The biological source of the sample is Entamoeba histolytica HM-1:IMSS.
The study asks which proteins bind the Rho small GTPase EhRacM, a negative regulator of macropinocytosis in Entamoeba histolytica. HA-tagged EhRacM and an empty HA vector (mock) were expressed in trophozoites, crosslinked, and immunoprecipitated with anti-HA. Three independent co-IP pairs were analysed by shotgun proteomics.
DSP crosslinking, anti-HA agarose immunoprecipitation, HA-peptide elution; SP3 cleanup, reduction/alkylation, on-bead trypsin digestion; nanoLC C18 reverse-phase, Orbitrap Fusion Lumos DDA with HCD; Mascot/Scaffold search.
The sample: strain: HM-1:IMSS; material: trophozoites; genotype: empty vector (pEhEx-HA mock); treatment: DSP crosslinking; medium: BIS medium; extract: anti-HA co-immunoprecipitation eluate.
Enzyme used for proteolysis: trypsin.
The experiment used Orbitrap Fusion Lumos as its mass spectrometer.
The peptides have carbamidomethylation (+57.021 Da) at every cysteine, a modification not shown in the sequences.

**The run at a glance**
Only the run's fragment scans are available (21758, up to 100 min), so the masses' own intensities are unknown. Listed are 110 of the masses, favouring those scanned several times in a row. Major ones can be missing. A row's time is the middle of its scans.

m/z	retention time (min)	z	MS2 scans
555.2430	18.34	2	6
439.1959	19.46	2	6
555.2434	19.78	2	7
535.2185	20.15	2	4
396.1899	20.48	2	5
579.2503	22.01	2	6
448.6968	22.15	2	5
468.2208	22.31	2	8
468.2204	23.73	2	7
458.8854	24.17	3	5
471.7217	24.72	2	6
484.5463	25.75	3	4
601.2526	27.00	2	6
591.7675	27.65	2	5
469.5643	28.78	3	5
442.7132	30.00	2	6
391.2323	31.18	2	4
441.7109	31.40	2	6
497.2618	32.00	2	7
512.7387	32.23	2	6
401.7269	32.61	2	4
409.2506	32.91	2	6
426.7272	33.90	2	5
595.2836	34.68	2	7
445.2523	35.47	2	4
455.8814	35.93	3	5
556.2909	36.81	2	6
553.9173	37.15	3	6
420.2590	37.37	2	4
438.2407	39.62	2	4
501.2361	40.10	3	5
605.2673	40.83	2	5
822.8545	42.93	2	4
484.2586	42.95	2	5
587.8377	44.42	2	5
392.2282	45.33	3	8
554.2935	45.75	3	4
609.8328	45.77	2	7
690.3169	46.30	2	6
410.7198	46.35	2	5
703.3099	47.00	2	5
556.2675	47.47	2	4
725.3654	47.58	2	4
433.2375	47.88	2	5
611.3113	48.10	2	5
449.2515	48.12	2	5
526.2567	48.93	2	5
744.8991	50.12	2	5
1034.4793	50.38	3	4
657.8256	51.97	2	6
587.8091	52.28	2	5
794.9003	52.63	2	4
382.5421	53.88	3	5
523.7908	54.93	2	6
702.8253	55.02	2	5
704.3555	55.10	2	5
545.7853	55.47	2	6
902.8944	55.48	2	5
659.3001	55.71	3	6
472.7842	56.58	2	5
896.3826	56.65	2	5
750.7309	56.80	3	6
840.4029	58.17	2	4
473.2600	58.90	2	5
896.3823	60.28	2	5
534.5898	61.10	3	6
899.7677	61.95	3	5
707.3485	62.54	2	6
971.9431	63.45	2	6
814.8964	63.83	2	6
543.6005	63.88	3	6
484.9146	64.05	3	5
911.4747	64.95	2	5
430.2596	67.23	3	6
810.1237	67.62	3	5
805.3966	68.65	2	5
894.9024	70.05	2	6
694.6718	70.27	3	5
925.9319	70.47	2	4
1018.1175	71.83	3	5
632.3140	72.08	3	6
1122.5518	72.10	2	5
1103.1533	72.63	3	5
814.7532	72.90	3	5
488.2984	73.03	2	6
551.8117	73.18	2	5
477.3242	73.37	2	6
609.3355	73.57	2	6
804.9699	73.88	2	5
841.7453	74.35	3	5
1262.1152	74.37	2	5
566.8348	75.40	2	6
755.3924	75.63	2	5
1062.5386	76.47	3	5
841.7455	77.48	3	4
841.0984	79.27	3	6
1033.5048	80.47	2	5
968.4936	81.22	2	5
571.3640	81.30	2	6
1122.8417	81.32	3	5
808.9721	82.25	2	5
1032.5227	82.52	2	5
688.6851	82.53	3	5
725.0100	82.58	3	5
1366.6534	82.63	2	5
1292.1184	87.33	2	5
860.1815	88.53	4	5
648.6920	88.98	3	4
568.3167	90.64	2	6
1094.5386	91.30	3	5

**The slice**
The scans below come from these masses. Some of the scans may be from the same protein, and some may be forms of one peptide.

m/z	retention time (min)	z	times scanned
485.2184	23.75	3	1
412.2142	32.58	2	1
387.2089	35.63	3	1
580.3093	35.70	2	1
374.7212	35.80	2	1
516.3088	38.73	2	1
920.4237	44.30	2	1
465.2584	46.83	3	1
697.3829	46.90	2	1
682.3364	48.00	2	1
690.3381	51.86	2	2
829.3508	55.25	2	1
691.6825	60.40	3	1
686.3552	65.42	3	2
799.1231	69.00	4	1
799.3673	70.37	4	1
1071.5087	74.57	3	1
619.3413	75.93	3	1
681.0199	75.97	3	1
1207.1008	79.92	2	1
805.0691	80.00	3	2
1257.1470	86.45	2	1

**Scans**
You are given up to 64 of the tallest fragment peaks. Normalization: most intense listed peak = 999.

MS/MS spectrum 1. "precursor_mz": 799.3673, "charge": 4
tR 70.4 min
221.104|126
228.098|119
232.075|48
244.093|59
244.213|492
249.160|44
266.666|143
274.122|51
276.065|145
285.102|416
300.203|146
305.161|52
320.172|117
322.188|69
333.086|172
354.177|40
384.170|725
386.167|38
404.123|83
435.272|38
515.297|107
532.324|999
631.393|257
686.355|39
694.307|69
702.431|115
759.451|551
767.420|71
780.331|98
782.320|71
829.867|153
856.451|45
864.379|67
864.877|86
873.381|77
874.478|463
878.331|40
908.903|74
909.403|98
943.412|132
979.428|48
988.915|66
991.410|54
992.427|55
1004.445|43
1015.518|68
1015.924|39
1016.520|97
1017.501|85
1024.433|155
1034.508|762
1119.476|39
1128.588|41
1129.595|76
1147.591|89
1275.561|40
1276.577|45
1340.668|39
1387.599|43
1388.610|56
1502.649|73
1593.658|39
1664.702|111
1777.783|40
Peak annotations: y2+ = 322.19, y3+ = 435.27, y4+ = 532.32, y4++ = 266.67, y5+ = 631.39, y6+ = 702.43, y7+ = 759.45, y8+ = 874.48, y9+ = 1034.51, y10+ = 1147.59, b2+ = 285.10, b3+ = 384.17, b7+ = 782.32, b11+ = 1387.60, b11++ = 694.31, b12+ = 1502.65, b13++ = 780.33, b14++ = 829.87, b15++ = 873.38, b16++ = 908.90, b17++ = 988.92, b18++ = 1024.43, y2-NH3+ = 305.16, y4-NH3+ = 515.30, y10-H2O+ = 1129.60, b2-CH4SO+ = 221.10, b3-CH4SO+ = 320.17, b15-H2O++ = 864.38, b15-NH3++ = 864.88, b18-NH3++ = 1015.92, internal AC = 232.08, internal QN[Deamidated] = 244.09, internal IC = 274.12, internal CD = 276.07, internal CDG = 333.09, internal CDGA = 404.12, b16++ M+1 = 909.40, b11+ M+1 = 1388.61
Possible identities: {"M[Oxidation]HVPGEDKYWQN[Deamidated]GVSACAICDGAVPIFR": "95%"}

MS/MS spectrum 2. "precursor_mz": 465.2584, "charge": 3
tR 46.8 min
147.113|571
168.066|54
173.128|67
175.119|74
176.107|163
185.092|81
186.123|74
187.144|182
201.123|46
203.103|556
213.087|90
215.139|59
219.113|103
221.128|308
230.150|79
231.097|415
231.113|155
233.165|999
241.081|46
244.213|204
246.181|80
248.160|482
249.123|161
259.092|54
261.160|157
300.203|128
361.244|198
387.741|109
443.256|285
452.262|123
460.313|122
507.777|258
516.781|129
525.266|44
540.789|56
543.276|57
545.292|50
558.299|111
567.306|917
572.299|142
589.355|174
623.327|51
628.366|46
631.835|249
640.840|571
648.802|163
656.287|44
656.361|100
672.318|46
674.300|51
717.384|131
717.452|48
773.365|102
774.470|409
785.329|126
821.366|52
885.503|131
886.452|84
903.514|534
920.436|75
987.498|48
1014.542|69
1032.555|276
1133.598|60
Peak annotations: y1+ = 147.11, y2+ = 248.16, y3+ = 361.24, y4+ = 460.31, y5+ = 589.36, y6+ = 717.45, y7+ = 774.47, y7++ = 387.74, y8+ = 903.51, y8++ = 452.26, y9+ = 1032.56, y9++ = 516.78, y10+ = 1133.60, y10++ = 567.31, y11++ = 640.84, b2+ = 261.16, y2-H2O+ = 230.15, y8-H2O+ = 885.50, y8-H2O++ = 443.26, y9-H2O+ = 1014.54, y9-H2O++ = 507.78, y10-H2O++ = 558.30, y11-H2O++ = 631.84, a2+ = 233.17, internal GK = 186.12, internal LT-CO = 187.14, internal TE-CO = 203.10, internal TE-H2O = 213.09, internal LT = 215.14, internal FT-CO = 221.13, internal TE = 231.10, internal FT-H2O = 231.11, internal EE-H2O = 241.08, internal FT = 249.12, internal EE = 259.09
Possible identities: {"LFTEEGKEVLTK": "99%"}

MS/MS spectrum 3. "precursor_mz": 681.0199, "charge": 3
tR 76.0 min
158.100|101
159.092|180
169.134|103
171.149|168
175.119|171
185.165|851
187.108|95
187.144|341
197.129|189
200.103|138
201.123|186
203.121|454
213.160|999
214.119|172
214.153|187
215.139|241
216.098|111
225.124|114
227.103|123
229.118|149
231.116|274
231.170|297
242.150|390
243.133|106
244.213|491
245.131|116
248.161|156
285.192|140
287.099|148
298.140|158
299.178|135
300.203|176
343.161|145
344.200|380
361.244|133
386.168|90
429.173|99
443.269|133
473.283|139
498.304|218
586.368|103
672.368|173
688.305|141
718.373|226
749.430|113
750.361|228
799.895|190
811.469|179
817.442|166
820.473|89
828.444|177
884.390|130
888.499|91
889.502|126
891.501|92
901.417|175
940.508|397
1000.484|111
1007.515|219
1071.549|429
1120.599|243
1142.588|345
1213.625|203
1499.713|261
Peak annotations: y2+ = 248.16, y3+ = 361.24, y4+ = 498.30, y7+ = 811.47, y8+ = 940.51, y9+ = 1071.55, y10+ = 1142.59, y11+ = 1213.63, y15+ = 1499.71, y15++ = 750.36, y16++ = 799.90, b2+ = 213.16, b3+ = 344.20, b4+ = 443.27, a2+ = 185.17, internal VGG = 214.12, internal GGGD = 287.10
Possible identities: {"VLMVVGGGDAAMEEALHLTK": "99%"}

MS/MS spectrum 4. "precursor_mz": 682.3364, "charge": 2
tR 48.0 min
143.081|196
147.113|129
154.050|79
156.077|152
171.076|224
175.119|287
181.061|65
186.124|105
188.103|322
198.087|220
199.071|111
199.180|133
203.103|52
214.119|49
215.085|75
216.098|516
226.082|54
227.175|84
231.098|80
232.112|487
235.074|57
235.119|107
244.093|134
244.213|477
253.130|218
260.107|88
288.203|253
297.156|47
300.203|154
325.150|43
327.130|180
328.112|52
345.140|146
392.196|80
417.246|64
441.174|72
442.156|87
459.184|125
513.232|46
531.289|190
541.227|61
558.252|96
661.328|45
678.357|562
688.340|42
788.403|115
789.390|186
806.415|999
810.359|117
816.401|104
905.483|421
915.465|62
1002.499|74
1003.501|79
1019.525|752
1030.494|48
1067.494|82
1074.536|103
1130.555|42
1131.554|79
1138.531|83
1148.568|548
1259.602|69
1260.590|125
Peak annotations: y1+ = 175.12, y2+ = 288.20, y3+ = 417.25, y4+ = 531.29, y5+ = 678.36, y6+ = 806.42, y7+ = 905.48, y8+ = 1019.53, y9+ = 1148.57, b2+ = 216.10, b3+ = 345.14, b4+ = 459.18, b5+ = 558.25, y5-NH3+ = 661.33, y6-H2O+ = 788.40, y6-NH3+ = 789.39, y8-NH3+ = 1002.50, y9-H2O+ = 1130.56, b2-H2O+ = 198.09, b2-NH3+ = 199.07, b3-H2O+ = 327.13, b3-NH3+ = 328.11, b4-H2O+ = 441.17, b4-NH3+ = 442.16, b5-NH3+ = 541.23, a2+ = 188.10, internal NV-CO = 186.12, internal TE-CO = 203.10, internal NV = 214.12, internal EN-H2O = 226.08, internal TE = 231.10, internal EN = 244.09, y8-NH3+ M+1 = 1003.50
Possible identities: {"NTENVQFNEIR": "99%"}

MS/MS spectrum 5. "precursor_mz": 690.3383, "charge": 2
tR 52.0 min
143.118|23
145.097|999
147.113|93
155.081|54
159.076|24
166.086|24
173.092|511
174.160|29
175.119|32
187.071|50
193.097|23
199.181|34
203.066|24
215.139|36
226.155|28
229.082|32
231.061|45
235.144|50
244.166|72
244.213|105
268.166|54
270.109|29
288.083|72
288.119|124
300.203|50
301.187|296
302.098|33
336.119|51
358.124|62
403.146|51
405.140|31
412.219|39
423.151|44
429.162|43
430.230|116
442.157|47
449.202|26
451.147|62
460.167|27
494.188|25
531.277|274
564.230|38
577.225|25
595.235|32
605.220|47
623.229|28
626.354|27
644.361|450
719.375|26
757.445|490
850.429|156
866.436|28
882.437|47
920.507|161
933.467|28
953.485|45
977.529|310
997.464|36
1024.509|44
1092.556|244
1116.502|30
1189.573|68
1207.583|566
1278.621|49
Peak annotations: y1+ = 147.11, y2+ = 244.17, y3+ = 301.19, y4+ = 430.23, y5+ = 531.28, y6+ = 644.36, y7+ = 757.45, y8+ = 920.51, y9+ = 977.53, y10+ = 1092.56, y11+ = 1207.58, y12+ = 1278.62, b2+ = 173.09, b3+ = 288.12, b4+ = 403.15, b5+ = 460.17, b6+ = 623.23, y2-H2O+ = 226.16, y4-H2O+ = 412.22, y6-H2O+ = 626.35, y11-H2O+ = 1189.57, b2-H2O+ = 155.08, b3-H2O+ = 270.11, b5-H2O+ = 442.16, b6-H2O+ = 605.22, a2+ = 145.10, a6+ = 595.24, internal AD-CO = 159.08, internal AD = 187.07, internal DD-CO = 203.07, internal LT = 215.14, internal DD = 231.06, internal DDG = 288.08, internal ADD = 302.10, internal DGY = 336.12, internal DGYI = 449.20, internal DDGY = 451.15
Possible identities: {"TADDGYILTEGPK": "99%"}

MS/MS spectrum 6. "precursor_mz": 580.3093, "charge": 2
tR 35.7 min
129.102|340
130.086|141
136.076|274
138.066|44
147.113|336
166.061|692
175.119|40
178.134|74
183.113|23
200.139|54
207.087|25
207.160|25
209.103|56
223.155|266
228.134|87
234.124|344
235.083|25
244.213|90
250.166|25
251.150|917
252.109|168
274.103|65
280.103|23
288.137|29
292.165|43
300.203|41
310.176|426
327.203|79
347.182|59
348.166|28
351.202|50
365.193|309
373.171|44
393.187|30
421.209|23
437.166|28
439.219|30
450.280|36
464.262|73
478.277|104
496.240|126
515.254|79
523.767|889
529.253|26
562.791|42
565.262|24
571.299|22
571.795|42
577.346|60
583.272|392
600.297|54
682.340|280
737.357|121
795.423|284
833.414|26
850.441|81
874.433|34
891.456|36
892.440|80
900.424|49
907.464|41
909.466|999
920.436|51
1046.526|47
Peak annotations: y1+ = 147.11, y2+ = 310.18, y3+ = 439.22, y4+ = 496.24, y5+ = 583.27, y6+ = 682.34, y7+ = 795.42, y8+ = 909.47, y9+ = 1046.53, y9++ = 523.77, b2+ = 251.15, b3+ = 365.19, b4+ = 478.28, b5+ = 577.35, b8+ = 850.44, y1-H2O+ = 129.10, y1-NH3+ = 130.09, y2-H2O+ = 292.17, y3-H2O+ = 421.21, y5-H2O+ = 565.26, y8-H2O+ = 891.46, y8-NH3+ = 892.44, y9-NH3++ = 515.25, b3-H2O+ = 347.18, b3-NH3+ = 348.17, b8-NH3+ = 833.41, a2+ = 223.16, a4+ = 450.28, parent-H2O++ = 571.30, parent-NH3++ = 571.80, internal NL-CO = 200.14, internal NL = 228.13, internal HN = 252.11, internal SGE = 274.10, internal NLV = 327.20, internal VSGE = 373.17, internal SGEY = 437.17, internal HNLV = 464.26, Y immonium = 136.08
Possible identities: {"IHNLVSGEYK": "99%"}

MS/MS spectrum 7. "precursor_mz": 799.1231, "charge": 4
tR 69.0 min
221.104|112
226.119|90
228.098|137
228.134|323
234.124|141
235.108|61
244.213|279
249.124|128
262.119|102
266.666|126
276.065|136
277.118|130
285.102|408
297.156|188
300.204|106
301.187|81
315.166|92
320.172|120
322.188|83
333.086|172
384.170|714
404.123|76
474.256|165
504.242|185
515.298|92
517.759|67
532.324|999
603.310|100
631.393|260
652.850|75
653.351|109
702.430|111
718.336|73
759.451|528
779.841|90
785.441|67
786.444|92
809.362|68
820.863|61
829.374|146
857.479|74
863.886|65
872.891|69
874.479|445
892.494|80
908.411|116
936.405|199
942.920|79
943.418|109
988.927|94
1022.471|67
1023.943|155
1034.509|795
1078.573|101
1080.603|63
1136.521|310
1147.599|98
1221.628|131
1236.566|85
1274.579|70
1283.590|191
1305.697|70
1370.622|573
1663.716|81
Compared with scan 1, this peptide measures about 0.98 Da lighter. Shared peaks include scan 1's y4+, y4++, y5+, y6+, y7+, y8+, y9+ and y10+. Shifted by that mass, divided by the ion's charge: scan 1's b13++ to 779.84, b14++ to 829.37, b15++ to 872.89, b16++ to 908.41, b18++ to 1023.94.
Peak annotations: y2+ = 322.19, y4+ = 532.32, y4++ = 266.67, y5+ = 631.39, y6+ = 702.43, y7+ = 759.45, y8+ = 874.48, y9+ = 1034.51, y9++ = 517.76, y10+ = 1147.60, b2+ = 285.10, b3+ = 384.17, b13++ = 779.84, b14++ = 829.37, b15++ = 872.89, b16++ = 908.41, b18++ = 1023.94, y4-NH3+ = 515.30, b2-CH4SO+ = 221.10, b3-CH4SO+ = 320.17, b14-NH3++ = 820.86, b15-H2O++ = 863.89, internal GAV = 228.13, internal CD = 276.07, internal GVSA = 315.17, internal CDG = 333.09, internal CDGA = 404.12
Possible identities: {"M[Oxidation]HVPGEDKYWQNGVSACAICDGAVPIFR": "99%"}

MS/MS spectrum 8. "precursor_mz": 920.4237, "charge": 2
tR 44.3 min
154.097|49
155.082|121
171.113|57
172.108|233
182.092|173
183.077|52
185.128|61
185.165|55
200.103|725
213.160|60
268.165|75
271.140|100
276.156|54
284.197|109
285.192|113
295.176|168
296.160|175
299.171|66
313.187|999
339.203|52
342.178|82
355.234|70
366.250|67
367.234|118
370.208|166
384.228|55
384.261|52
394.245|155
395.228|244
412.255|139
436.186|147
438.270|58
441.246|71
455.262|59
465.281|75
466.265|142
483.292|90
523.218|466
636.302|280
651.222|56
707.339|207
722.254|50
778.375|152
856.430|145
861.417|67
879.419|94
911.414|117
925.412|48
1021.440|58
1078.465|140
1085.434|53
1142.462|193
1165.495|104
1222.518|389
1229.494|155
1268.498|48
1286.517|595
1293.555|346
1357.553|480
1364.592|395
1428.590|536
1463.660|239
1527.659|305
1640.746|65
Peak annotations: y2+ = 276.16, y3+ = 436.19, y4+ = 523.22, y5+ = 636.30, y6+ = 707.34, y7+ = 778.38, y8+ = 925.41, y9+ = 1085.43, y10+ = 1142.46, y11+ = 1229.49, y12+ = 1286.52, y13+ = 1357.55, y14+ = 1428.59, y15+ = 1527.66, y16+ = 1640.75, b2+ = 200.10, b3+ = 313.19, b4+ = 412.26, b5+ = 483.29, y8-CH4SO+ = 861.42, y9-CH4SO+ = 1021.44, y10-CH4SO+ = 1078.47, y11-CH4SO+ = 1165.50, y12-CH4SO+ = 1222.52, y12-H2O+ = 1268.50, y13-CH4SO+ = 1293.56, y14-CH4SO+ = 1364.59, y15-CH4SO+ = 1463.66, b2-H2O+ = 182.09, b2-NH3+ = 183.08, b3-H2O+ = 295.18, b3-NH3+ = 296.16, b4-H2O+ = 394.25, b4-NH3+ = 395.23, b5-H2O+ = 465.28, b5-NH3+ = 466.27, a2+ = 172.11, a3+ = 285.19, a4+ = 384.26, parent-H2O++ = 911.41, internal VA = 171.11, internal AI = 185.13, internal IV-CO = 185.17, internal IV = 213.16, internal AIV = 284.20, internal VAAG = 299.17, internal AIVA = 355.23
Possible identities: {"QAIVAAGSGCM[Oxidation]AALSCEK": "99%"}

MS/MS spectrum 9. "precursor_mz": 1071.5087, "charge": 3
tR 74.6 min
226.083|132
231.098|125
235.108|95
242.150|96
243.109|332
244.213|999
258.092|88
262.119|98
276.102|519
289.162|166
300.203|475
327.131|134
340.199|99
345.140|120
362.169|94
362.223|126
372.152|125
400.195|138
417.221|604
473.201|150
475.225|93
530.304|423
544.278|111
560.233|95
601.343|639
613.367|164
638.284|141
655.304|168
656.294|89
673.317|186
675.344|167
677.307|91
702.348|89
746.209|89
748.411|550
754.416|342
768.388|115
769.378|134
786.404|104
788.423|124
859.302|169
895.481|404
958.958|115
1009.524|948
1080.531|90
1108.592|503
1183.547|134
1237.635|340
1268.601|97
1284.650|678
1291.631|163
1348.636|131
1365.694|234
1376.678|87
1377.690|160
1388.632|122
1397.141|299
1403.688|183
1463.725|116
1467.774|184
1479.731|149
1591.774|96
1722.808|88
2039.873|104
Peak annotations: y2+ = 289.16, y3+ = 417.22, y4+ = 530.30, y5+ = 601.34, y6+ = 748.41, y7+ = 895.48, y8+ = 1009.52, y9+ = 1108.59, y10+ = 1237.64, y11+ = 1365.69, y12+ = 1479.73, y14+ = 1722.81, b2+ = 231.10, b3+ = 345.14, b4+ = 473.20, b5+ = 560.23, b6+ = 673.32, b7+ = 786.40, y3-NH3+ = 400.20, b3-H2O+ = 327.13, b6-H2O+ = 655.30, b6-NH3+ = 656.29, b7-H2O+ = 768.39, b7-NH3+ = 769.38, internal IQ = 242.15, internal NQ = 243.11, internal NF = 262.12, internal ENQ = 372.15
Possible identities: {"TENQSLISNDSLSTDQNQEVNFFAIQNR": "99%"}

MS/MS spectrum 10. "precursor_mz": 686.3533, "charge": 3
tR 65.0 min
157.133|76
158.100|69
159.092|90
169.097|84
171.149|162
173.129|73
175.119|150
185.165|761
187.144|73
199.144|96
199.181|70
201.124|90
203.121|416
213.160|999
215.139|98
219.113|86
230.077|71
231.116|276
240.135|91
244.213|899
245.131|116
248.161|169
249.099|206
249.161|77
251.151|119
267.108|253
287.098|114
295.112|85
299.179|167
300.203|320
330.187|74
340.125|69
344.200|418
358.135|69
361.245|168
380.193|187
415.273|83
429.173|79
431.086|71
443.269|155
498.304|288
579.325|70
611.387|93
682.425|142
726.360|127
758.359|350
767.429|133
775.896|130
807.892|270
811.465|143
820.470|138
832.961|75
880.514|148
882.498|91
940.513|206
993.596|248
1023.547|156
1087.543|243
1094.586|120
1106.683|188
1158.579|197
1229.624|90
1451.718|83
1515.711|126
Compared with scan 3, the neutral mass is about 16.00 Da heavier. Shared peaks include that scan's b2+, b3+, b4+, y2+, y3+, y4+, y7+ and y8+. Moved by the same mass, divided by the ion's charge: scan 3's y9+ to 1087.54, y10+ to 1158.58, y11+ to 1229.62, y15+ to 1515.71, y15++ to 758.36.
Peak annotations: y2+ = 248.16, y3+ = 361.25, y4+ = 498.30, y5+ = 611.39, y6+ = 682.43, y7+ = 811.47, y8+ = 940.51, y9+ = 1087.54, y10+ = 1158.58, y11+ = 1229.62, y15+ = 1515.71, y15++ = 758.36, y16++ = 807.89, b2+ = 213.16, b3+ = 344.20, b4+ = 443.27, y9-CH4SO+ = 1023.55, y10-CH4SO+ = 1094.59, y15-CH4SO+ = 1451.72, y15-CH4SO++ = 726.36, y16-CH4SO++ = 775.90, a2+ = 185.17, a4+ = 415.27, internal VV-CO = 171.15, internal LT-CO = 187.14, internal VV = 199.14, internal MV-CO = 203.12, internal LT = 215.14, internal GGD = 230.08, internal MV = 231.12, internal LM = 245.13, internal LH = 251.15, internal GGGD = 287.10, internal MVV = 330.19
Possible identities: {"VLMVVGGGDAAM[Oxidation]EEALHLTK": "99%"}

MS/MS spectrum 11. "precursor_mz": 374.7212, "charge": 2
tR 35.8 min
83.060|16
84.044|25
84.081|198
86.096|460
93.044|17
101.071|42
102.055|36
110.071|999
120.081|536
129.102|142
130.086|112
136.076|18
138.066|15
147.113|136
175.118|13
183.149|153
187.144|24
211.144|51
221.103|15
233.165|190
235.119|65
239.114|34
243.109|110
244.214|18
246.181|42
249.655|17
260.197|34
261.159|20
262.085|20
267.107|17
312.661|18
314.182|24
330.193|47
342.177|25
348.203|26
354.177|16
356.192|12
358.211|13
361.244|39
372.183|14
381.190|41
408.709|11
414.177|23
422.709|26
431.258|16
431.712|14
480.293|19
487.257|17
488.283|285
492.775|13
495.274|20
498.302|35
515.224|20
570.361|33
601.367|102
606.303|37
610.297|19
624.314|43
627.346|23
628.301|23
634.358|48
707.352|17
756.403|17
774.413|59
Peak annotations: y1+ = 147.11, y2+ = 246.18, y4+ = 431.26, y5+ = 488.28, y6+ = 601.37, b2+ = 261.16, y1-H2O+ = 129.10, y1-NH3+ = 130.09, a2+ = 233.17, internal GGQ = 243.11, internal GGQV = 342.18, internal LGGQ = 356.19, Q-NH3 immonium = 84.04, K-NH3 immonium = 84.08, L/I immonium = 86.10, Q immonium = 101.07, F immonium = 120.08
Possible identities: {"FLGGQVK": "85%"}
Apparently also in the isolation window: HPLFEHTLK, 3+, precursor 374.54. Ions: b2+ = 235.12, y2+ = 260.20, b3+ = 348.20, y3+ = 361.24, b4+ = 495.27, y4+ = 498.30, b5+ = 624.31, y5+ = 627.35, y6+ = 774.41

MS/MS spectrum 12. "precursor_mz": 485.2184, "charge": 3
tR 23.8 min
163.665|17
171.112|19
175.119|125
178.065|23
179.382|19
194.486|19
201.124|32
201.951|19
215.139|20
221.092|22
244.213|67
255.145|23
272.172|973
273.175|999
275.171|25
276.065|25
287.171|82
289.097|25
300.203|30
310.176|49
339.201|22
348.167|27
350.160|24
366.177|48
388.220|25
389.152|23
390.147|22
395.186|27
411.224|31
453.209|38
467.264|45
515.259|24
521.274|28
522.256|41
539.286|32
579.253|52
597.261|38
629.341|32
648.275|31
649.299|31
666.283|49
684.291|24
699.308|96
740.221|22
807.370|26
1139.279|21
Peak annotations: y2+ = 310.18, y3+ = 411.22, y4+ = 539.29, y5+ = 699.31, y5++ = 350.16, b3+ = 366.18, b4+ = 453.21, b6+ = 597.26, b7+ = 684.29, y4-H2O+ = 521.27, y4-NH3+ = 522.26, b3-H2O+ = 348.17, b6-H2O+ = 579.25, b7-H2O+ = 666.28, a2+ = 201.12
Possible identities: {"DIHSGSSACQTYK": "99%"}

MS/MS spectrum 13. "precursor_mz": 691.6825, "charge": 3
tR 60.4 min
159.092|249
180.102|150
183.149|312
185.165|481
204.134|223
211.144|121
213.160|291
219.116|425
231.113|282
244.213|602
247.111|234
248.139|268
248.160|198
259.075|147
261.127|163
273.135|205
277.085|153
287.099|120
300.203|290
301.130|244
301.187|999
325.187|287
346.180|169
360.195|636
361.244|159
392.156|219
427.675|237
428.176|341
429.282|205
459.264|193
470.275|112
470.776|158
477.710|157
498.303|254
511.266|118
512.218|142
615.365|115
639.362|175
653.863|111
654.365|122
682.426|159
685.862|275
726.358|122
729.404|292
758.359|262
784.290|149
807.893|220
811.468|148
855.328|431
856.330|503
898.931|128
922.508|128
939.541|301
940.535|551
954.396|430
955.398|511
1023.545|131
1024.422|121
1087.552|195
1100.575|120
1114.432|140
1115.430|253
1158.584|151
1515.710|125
Compared with scan 10, the neutral mass is about 15.99 Da heavier. Shared peaks include that scan's y4+, y6+, y7+, y9+, y10+, y15+, y15++ and y16++. Moved by the same mass: scan 10's b3+ to 360.20, b4+ to 459.26.
Peak annotations: y2+ = 248.16, y3+ = 361.24, y4+ = 498.30, y6+ = 682.43, y7+ = 811.47, y9+ = 1087.55, y10+ = 1158.58, y15+ = 1515.71, y15++ = 758.36, y16++ = 807.89, b2+ = 213.16, b3+ = 360.20, b4+ = 459.26, b8+ = 729.40, y8-H2O+ = 922.51, y9-CH4SO+ = 1023.55, y15-CH4SO++ = 726.36, b7-H2O+ = 654.37, a2+ = 185.17, internal GGGD = 287.10, internal M[Oxidation]VV = 346.18
Possible identities: {"VLM[Oxidation]VVGGGDAAM[Oxidation]EEALHLTK": "99%"}

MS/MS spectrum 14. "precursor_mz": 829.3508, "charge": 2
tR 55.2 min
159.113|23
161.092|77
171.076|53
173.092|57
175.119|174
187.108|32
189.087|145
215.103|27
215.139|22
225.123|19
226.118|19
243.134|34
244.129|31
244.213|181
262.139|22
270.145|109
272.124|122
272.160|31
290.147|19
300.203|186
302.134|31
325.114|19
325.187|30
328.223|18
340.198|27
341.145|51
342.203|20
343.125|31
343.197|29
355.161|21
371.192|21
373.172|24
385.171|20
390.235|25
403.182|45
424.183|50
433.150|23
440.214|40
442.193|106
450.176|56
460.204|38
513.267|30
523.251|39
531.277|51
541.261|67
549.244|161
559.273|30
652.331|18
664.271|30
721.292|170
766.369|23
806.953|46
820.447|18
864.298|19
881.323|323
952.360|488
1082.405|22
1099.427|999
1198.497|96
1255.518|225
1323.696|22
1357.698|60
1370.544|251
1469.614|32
Peak annotations: y1+ = 175.12, y2+ = 290.15, y3+ = 450.18, y4+ = 549.24, y5+ = 664.27, y6+ = 721.29, y7+ = 881.32, y8+ = 952.36, y9+ = 1099.43, y10+ = 1198.50, y11+ = 1255.52, y12+ = 1370.54, y13+ = 1469.61, b2+ = 189.09, b4+ = 403.18, b5+ = 460.20, b6+ = 559.27, y3-NH3+ = 433.15, y7-NH3+ = 864.30, y9-NH3+ = 1082.41, b2-H2O+ = 171.08, b3-H2O+ = 270.15, b4-H2O+ = 385.17, b5-H2O+ = 442.19, b6-H2O+ = 541.26, a2+ = 161.09, a6+ = 531.28, internal SV-CO = 159.11, internal SV = 187.11, internal VD = 215.10, internal VDG = 272.12, internal SVD = 302.13, internal VDGV = 371.19
Possible identities: {"TSVDGVFACGDVCDR": "99%"}

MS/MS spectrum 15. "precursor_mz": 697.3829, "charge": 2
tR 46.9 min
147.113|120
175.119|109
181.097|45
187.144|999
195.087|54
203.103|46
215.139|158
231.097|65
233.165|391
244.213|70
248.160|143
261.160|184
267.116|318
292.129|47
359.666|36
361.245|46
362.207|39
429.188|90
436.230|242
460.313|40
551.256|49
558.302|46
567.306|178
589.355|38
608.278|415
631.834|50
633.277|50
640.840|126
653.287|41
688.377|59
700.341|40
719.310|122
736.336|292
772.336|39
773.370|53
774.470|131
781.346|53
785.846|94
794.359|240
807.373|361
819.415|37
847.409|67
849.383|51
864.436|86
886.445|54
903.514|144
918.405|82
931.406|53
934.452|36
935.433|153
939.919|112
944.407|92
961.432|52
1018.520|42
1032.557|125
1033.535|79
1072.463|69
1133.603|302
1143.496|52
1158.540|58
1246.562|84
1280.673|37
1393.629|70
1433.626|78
Same neutral mass as scan 2, in a different charge state and at about the same time. Shared peaks include scan 2's y4+, y5+, y7+, y8+, y9+, y10+, y10++ and y11++.
Peak annotations: y1+ = 147.11, y2+ = 248.16, y3+ = 361.25, y4+ = 460.31, y5+ = 589.36, y7+ = 774.47, y8+ = 903.51, y9+ = 1032.56, y10+ = 1133.60, y10++ = 567.31, y11+ = 1280.67, y11++ = 640.84, b2+ = 261.16, b3+ = 362.21, b8+ = 934.45, y10-H2O++ = 558.30, y11-H2O++ = 631.83, a2+ = 233.17, parent-H2O++ = 688.38
Possible identities: {"LFTEEGKEVLTK": "99%"}

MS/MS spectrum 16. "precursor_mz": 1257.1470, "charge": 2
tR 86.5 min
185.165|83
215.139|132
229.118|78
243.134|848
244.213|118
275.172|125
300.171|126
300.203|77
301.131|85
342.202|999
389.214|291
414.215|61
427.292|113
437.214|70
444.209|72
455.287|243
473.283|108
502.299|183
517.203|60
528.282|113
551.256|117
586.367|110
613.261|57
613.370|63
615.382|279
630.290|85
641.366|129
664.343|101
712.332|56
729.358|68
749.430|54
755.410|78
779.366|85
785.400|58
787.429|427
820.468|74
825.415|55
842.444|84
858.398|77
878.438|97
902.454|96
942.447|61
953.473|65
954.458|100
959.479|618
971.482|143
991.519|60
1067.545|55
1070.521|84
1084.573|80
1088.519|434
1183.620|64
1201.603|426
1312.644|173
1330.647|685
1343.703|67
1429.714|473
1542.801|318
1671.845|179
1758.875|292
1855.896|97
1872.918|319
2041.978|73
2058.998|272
Peak annotations: y3+ = 275.17, y4+ = 389.21, y5+ = 502.30, y6+ = 615.38, y8+ = 787.43, y9+ = 902.45, y10+ = 959.48, y11+ = 1088.52, y12+ = 1201.60, y13+ = 1330.65, y14+ = 1429.71, y15+ = 1542.80, y16+ = 1671.85, y17+ = 1758.88, y18+ = 1872.92, y19+ = 2059.00, b2+ = 243.13, b3+ = 342.20, b4+ = 455.29, b5+ = 641.37, b6+ = 755.41, b7+ = 842.44, b8+ = 971.48, b9+ = 1084.57, y10-NH3+ = 942.45, y11-H2O+ = 1070.52, y13-H2O+ = 1312.64, y18-NH3+ = 1855.90, y19-NH3+ = 2041.98, b7-NH3+ = 825.42, b8-H2O+ = 953.47, b8-NH3+ = 954.46, b9-NH3+ = 1067.55, a2+ = 215.14, a4+ = 427.29, a5+ = 613.37, internal EV = 229.12, internal IW = 300.17, internal WN = 301.13, internal IWN = 414.22, internal NSEL = 444.21, internal WNSE = 517.20, internal EVIW = 528.28
Possible identities: {"IEVIWNSELVELEGDGDLLNGAK": "99%"}

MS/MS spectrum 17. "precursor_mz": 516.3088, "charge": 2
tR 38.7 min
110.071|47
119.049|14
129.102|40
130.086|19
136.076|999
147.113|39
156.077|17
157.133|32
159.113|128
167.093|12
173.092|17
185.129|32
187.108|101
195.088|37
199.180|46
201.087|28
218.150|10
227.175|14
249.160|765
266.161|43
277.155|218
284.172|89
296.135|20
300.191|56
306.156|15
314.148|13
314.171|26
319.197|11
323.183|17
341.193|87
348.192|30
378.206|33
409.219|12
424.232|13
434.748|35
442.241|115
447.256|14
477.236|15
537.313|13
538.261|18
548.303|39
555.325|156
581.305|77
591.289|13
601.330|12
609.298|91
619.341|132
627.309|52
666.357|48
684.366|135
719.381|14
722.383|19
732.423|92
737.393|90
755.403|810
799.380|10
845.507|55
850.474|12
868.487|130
Peak annotations: y1+ = 147.11, y2+ = 218.15, y3+ = 319.20, y5+ = 447.26, y6+ = 548.30, y7+ = 619.34, y8+ = 732.42, y9+ = 845.51, b2+ = 187.11, b3+ = 300.19, y1-H2O+ = 129.10, y1-NH3+ = 130.09, y7-H2O+ = 601.33, a2+ = 159.11
Possible identities: {"SVIIATGATAK": "90%"}
Apparently also in the isolation window: YLAELTGHK, 2+, precursor 516.28. Ions: b2+ = 277.16, y2+ = 284.17, y3+ = 341.19, b3+ = 348.19, y4+ = 442.24, b4+ = 477.24, y5+ = 555.33, y6+ = 684.37, y7+ = 755.40, y8+ = 868.49

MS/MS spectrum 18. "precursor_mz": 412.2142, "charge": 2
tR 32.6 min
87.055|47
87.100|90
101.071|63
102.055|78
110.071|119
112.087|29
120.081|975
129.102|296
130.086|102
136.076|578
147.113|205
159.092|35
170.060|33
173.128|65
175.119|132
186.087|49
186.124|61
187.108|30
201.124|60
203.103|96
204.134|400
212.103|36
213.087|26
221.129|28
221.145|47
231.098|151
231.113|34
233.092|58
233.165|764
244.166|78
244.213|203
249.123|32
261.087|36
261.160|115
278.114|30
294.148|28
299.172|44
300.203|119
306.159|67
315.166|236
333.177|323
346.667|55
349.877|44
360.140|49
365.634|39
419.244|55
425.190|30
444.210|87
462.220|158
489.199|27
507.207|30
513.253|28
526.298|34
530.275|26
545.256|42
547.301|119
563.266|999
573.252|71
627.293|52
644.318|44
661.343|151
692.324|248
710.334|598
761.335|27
Compared with scan 15, this peptide measures about 570.34 Da lighter. Recurring here: scan 15's b2+ and y1+. Moved by the same mass: scan 15's y7+ to 204.13 (y2+ here), y8+ to 333.18 (y3+ here), y9+ to 462.22 (y4+ here), y10+ to 563.27 (y5+ here), y11+ to 710.33 (y6+ here).
Peak annotations: y1+ = 147.11, y2+ = 204.13, y3+ = 333.18, y4+ = 462.22, y5+ = 563.27, y6+ = 710.33, b2+ = 261.16, y1-H2O+ = 129.10, y1-NH3+ = 130.09, y2-H2O+ = 186.12, y2-NH3+ = 187.11, y3-H2O+ = 315.17, y4-H2O+ = 444.21, y5-H2O+ = 545.26, y6-H2O+ = 692.32, y6-H2O++ = 346.67, a2+ = 233.17, internal TE-CO = 203.10, internal TE-H2O = 213.09, internal FT-CO = 221.13, internal TE = 231.10, internal FT-H2O = 231.11, internal FT = 249.12, internal TEE = 360.14, internal FTEE = 507.21, E immonium = 102.06, F immonium = 120.08
Possible identities: {"LFTEEGK": "99%"}

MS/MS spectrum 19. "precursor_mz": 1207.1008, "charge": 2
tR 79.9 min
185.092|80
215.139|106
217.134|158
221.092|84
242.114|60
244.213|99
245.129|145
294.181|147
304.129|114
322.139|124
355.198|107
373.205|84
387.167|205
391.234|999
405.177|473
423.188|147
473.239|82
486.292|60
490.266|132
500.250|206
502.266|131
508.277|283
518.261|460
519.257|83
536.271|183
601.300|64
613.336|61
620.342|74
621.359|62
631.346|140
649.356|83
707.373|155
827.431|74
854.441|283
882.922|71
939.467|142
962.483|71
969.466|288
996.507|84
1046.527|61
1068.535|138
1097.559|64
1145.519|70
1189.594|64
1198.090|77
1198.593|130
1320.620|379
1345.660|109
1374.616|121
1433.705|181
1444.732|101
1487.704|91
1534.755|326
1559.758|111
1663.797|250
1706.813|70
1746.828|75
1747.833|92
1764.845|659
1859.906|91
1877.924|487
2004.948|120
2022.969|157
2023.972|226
Peak annotations: y2+ = 294.18, y3+ = 391.23, y5+ = 620.34, y6+ = 707.37, y7+ = 854.44, y8+ = 969.47, y9+ = 1068.54, y11+ = 1320.62, y12+ = 1433.71, y13+ = 1534.76, y14+ = 1663.80, y15+ = 1764.85, y15++ = 882.92, y16+ = 1877.92, y16++ = 939.47, y18++ = 1046.53, b2+ = 221.09, b3+ = 322.14, b4+ = 423.19, b5+ = 536.27, b6+ = 649.36, b12+ = 1345.66, b13+ = 1444.73, b14+ = 1559.76, b15+ = 1706.81, b18+ = 2022.97, y4-NH3+ = 502.27, y15-H2O+ = 1746.83, y16-H2O+ = 1859.91, b3-H2O+ = 304.13, b4-H2O+ = 405.18, b5-H2O+ = 518.26, b6-H2O+ = 631.35, b9-H2O+ = 962.48, b18-H2O+ = 2004.95, a5+ = 508.28, a6+ = 621.36, parent-H2O++ = 1198.09, parent-NH3++ = 1198.59, internal TI = 215.14, internal PF-CO = 217.13, internal PF = 245.13, internal GTTI = 373.21, y15-H2O+ M+1 = 1747.83, b18+ M+1 = 2023.97
Possible identities: {"YGTTIITETIDHVDFSTQPFK": "99%"}

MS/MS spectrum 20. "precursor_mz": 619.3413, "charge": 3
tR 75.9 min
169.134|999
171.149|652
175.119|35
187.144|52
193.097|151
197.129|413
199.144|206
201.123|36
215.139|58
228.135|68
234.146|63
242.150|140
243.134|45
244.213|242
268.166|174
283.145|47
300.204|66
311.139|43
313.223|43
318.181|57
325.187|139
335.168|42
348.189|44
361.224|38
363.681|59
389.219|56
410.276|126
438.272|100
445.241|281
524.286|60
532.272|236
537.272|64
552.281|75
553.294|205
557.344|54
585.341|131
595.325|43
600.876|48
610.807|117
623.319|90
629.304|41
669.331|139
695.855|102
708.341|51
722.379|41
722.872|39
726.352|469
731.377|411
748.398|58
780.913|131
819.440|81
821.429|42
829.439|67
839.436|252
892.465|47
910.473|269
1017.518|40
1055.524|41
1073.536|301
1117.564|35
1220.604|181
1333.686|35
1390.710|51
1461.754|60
Peak annotations: y2+ = 234.15, y3+ = 348.19, y4+ = 445.24, y5+ = 532.27, y6+ = 669.33, y6++ = 335.17, y7+ = 726.35, y7++ = 363.68, y8+ = 839.44, y9+ = 910.47, y10+ = 1073.54, y10++ = 537.27, y11+ = 1220.60, y11++ = 610.81, y12+ = 1333.69, y13+ = 1390.71, y13++ = 695.86, y14+ = 1461.75, y14++ = 731.38, y15++ = 780.91, y16++ = 829.44, y16+++ = 553.29, b2+ = 199.14, y7-H2O+ = 708.34, y8-H2O+ = 821.43, y9-H2O+ = 892.47, y10-H2O+ = 1055.52, y14-H2O++ = 722.38, a2+ = 171.15, internal VP-CO = 169.13, internal VP = 197.13, internal VAG = 228.14, internal AGL = 242.15, internal PVA = 268.17, internal FY-CO = 283.15, internal FY = 311.14, internal GLF = 318.18, internal PVAG = 325.19, internal AGLF = 389.22, internal PVAGL = 438.27, internal PVAGLF = 585.34
Possible identities: {"VVPVAGLFYAIGHSPNSK": "99%"}

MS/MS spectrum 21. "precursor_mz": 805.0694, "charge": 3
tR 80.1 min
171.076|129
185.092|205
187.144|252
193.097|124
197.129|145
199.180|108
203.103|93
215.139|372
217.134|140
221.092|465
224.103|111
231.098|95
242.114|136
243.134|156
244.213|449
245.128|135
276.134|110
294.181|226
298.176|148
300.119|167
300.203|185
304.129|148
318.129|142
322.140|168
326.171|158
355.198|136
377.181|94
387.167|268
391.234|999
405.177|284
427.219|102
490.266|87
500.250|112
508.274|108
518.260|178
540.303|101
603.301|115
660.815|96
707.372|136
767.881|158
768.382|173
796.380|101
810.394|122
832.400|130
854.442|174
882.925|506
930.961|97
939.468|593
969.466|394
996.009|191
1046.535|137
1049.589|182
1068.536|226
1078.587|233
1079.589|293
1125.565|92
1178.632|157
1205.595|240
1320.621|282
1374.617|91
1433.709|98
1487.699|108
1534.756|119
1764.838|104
Same neutral mass as scan 19, in a different charge state and at about the same time. The peaks in common include that scan's y9+, y11+, y12+, y13+, y15+, y15++, y16++ and y18++.
Peak annotations: y2+ = 294.18, y3+ = 391.23, y6+ = 707.37, y7+ = 854.44, y8+ = 969.47, y9+ = 1068.54, y10+ = 1205.60, y10++ = 603.30, y11+ = 1320.62, y11++ = 660.82, y12+ = 1433.71, y13+ = 1534.76, y13++ = 767.88, y14++ = 832.40, y15+ = 1764.84, y15++ = 882.93, y16++ = 939.47, y17++ = 996.01, y18++ = 1046.54, y20++ = 1125.57, b2+ = 221.09, b3+ = 322.14, y16-NH3++ = 930.96, b3-H2O+ = 304.13, b4-H2O+ = 405.18, b5-H2O+ = 518.26, a2+ = 193.10, internal TT-H2O = 185.09, internal TI-CO = 187.14, internal TI-H2O = 197.13, internal TT = 203.10, internal TI = 215.14, internal PF-CO = 217.13, internal TE = 231.10, internal PF = 245.13, y13++ M+1 = 768.38
Possible identities: {"YGTTIITETIDHVDFSTQPFK": "99%"}

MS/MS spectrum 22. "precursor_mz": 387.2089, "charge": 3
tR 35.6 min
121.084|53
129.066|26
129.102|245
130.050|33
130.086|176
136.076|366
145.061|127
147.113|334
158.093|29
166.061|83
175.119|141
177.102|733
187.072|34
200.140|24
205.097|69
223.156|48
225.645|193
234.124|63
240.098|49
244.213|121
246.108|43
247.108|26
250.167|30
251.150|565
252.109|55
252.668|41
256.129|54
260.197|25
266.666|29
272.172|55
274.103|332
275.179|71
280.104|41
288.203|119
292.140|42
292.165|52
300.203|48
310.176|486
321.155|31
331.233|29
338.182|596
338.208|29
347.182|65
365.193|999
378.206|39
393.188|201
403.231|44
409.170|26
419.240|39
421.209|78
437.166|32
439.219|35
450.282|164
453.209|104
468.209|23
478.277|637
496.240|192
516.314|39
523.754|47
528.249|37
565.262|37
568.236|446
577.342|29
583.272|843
Same neutral mass as scan 6, at another charge and at about the same time. The peaks in common include scan 6's b3+, b4+, b5+, y1+, y2+, y3+, y4+ and y5+.
Peak annotations: y1+ = 147.11, y2+ = 310.18, y3+ = 439.22, y4+ = 496.24, y5+ = 583.27, y5++ = 292.14, b2+ = 251.15, b3+ = 365.19, b4+ = 478.28, b5+ = 577.34, y1-H2O+ = 129.10, y1-NH3+ = 130.09, y2-H2O+ = 292.17, y3-H2O+ = 421.21, y5-H2O+ = 565.26, b3-H2O+ = 347.18, a2+ = 223.16, a4+ = 450.28, internal SG = 145.06, internal GE = 187.07, internal HN = 252.11, internal SGE = 274.10, internal SGEY = 437.17, Y immonium = 136.08
Possible identities: {"IHNLVSGEYK": "99%"}

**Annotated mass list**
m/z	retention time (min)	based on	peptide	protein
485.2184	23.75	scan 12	DIHSGSSACQTYK	Transmembrane protein (B1N4P2)
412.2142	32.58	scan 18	LFTEEGK	Thioredoxin reductase (C4LW95)
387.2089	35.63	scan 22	IHNLVSGEYK	Thioredoxin reductase (C4LW95)
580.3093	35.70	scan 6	IHNLVSGEYK	Thioredoxin reductase (C4LW95)
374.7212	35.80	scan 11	FLGGQVK	Thioredoxin reductase (C4LW95)
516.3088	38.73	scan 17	SVIIATGATAK	Thioredoxin reductase (C4LW95)
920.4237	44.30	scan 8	QAIVAAGSGCM[Oxidation]AALSCEK	Thioredoxin reductase (C4LW95)
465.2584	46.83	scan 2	LFTEEGKEVLTK	Thioredoxin reductase (C4LW95)
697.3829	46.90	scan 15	LFTEEGKEVLTK	Thioredoxin reductase (C4LW95)
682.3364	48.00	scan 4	NTENVQFNEIR	Transmembrane protein (B1N4P2)
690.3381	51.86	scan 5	TADDGYILTEGPK	Thioredoxin reductase (C4LW95)
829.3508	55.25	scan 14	TSVDGVFACGDVCDR	Thioredoxin reductase (C4LW95)
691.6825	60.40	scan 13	VLM[Oxidation]VVGGGDAAM[Oxidation]EEALHLTK	Thioredoxin reductase (C4LW95)
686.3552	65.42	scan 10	VLMVVGGGDAAM[Oxidation]EEALHLTK	Thioredoxin reductase (C4LW95)
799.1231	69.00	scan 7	M[Oxidation]HVPGEDKYWQNGVSACAICDGAVPIFR	Thioredoxin reductase (C4LW95)
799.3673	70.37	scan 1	M[Oxidation]HVPGEDKYWQN[Deamidated]GVSACAICDGAVPIFR	Thioredoxin reductase (C4LW95)
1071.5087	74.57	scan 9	TENQSLISNDSLSTDQNQEVNFFAIQNR	Transmembrane protein (B1N4P2)
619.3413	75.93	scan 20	VVPVAGLFYAIGHSPNSK	Thioredoxin reductase (C4LW95)
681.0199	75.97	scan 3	VLMVVGGGDAAMEEALHLTK	Thioredoxin reductase (C4LW95)
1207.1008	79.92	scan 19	YGTTIITETIDHVDFSTQPFK	Thioredoxin reductase (C4LW95)
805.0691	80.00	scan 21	YGTTIITETIDHVDFSTQPFK	Thioredoxin reductase (C4LW95)
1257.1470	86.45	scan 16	IEVIWNSELVELEGDGDLLNGAK	Thioredoxin reductase (C4LW95)

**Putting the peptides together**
- Scans 1, 2, 3, 5, 6, 7, 8, 10, 11, 13, 14, 15, 16, 17, 18, 19, 20, 21 and 22: 13 peptides of Thioredoxin reductase (EHI_155440, C4LW95). These scans cover residues 79-122, 124-151, 154-173, 203-288 and 292-309 of its 314 residues.
- Scans 4, 9 and 12: 3 peptides of Transmembrane protein (EHI_075200, B1N4P2). These scans cover residues 133-145 and 213-251 of its 253 residues.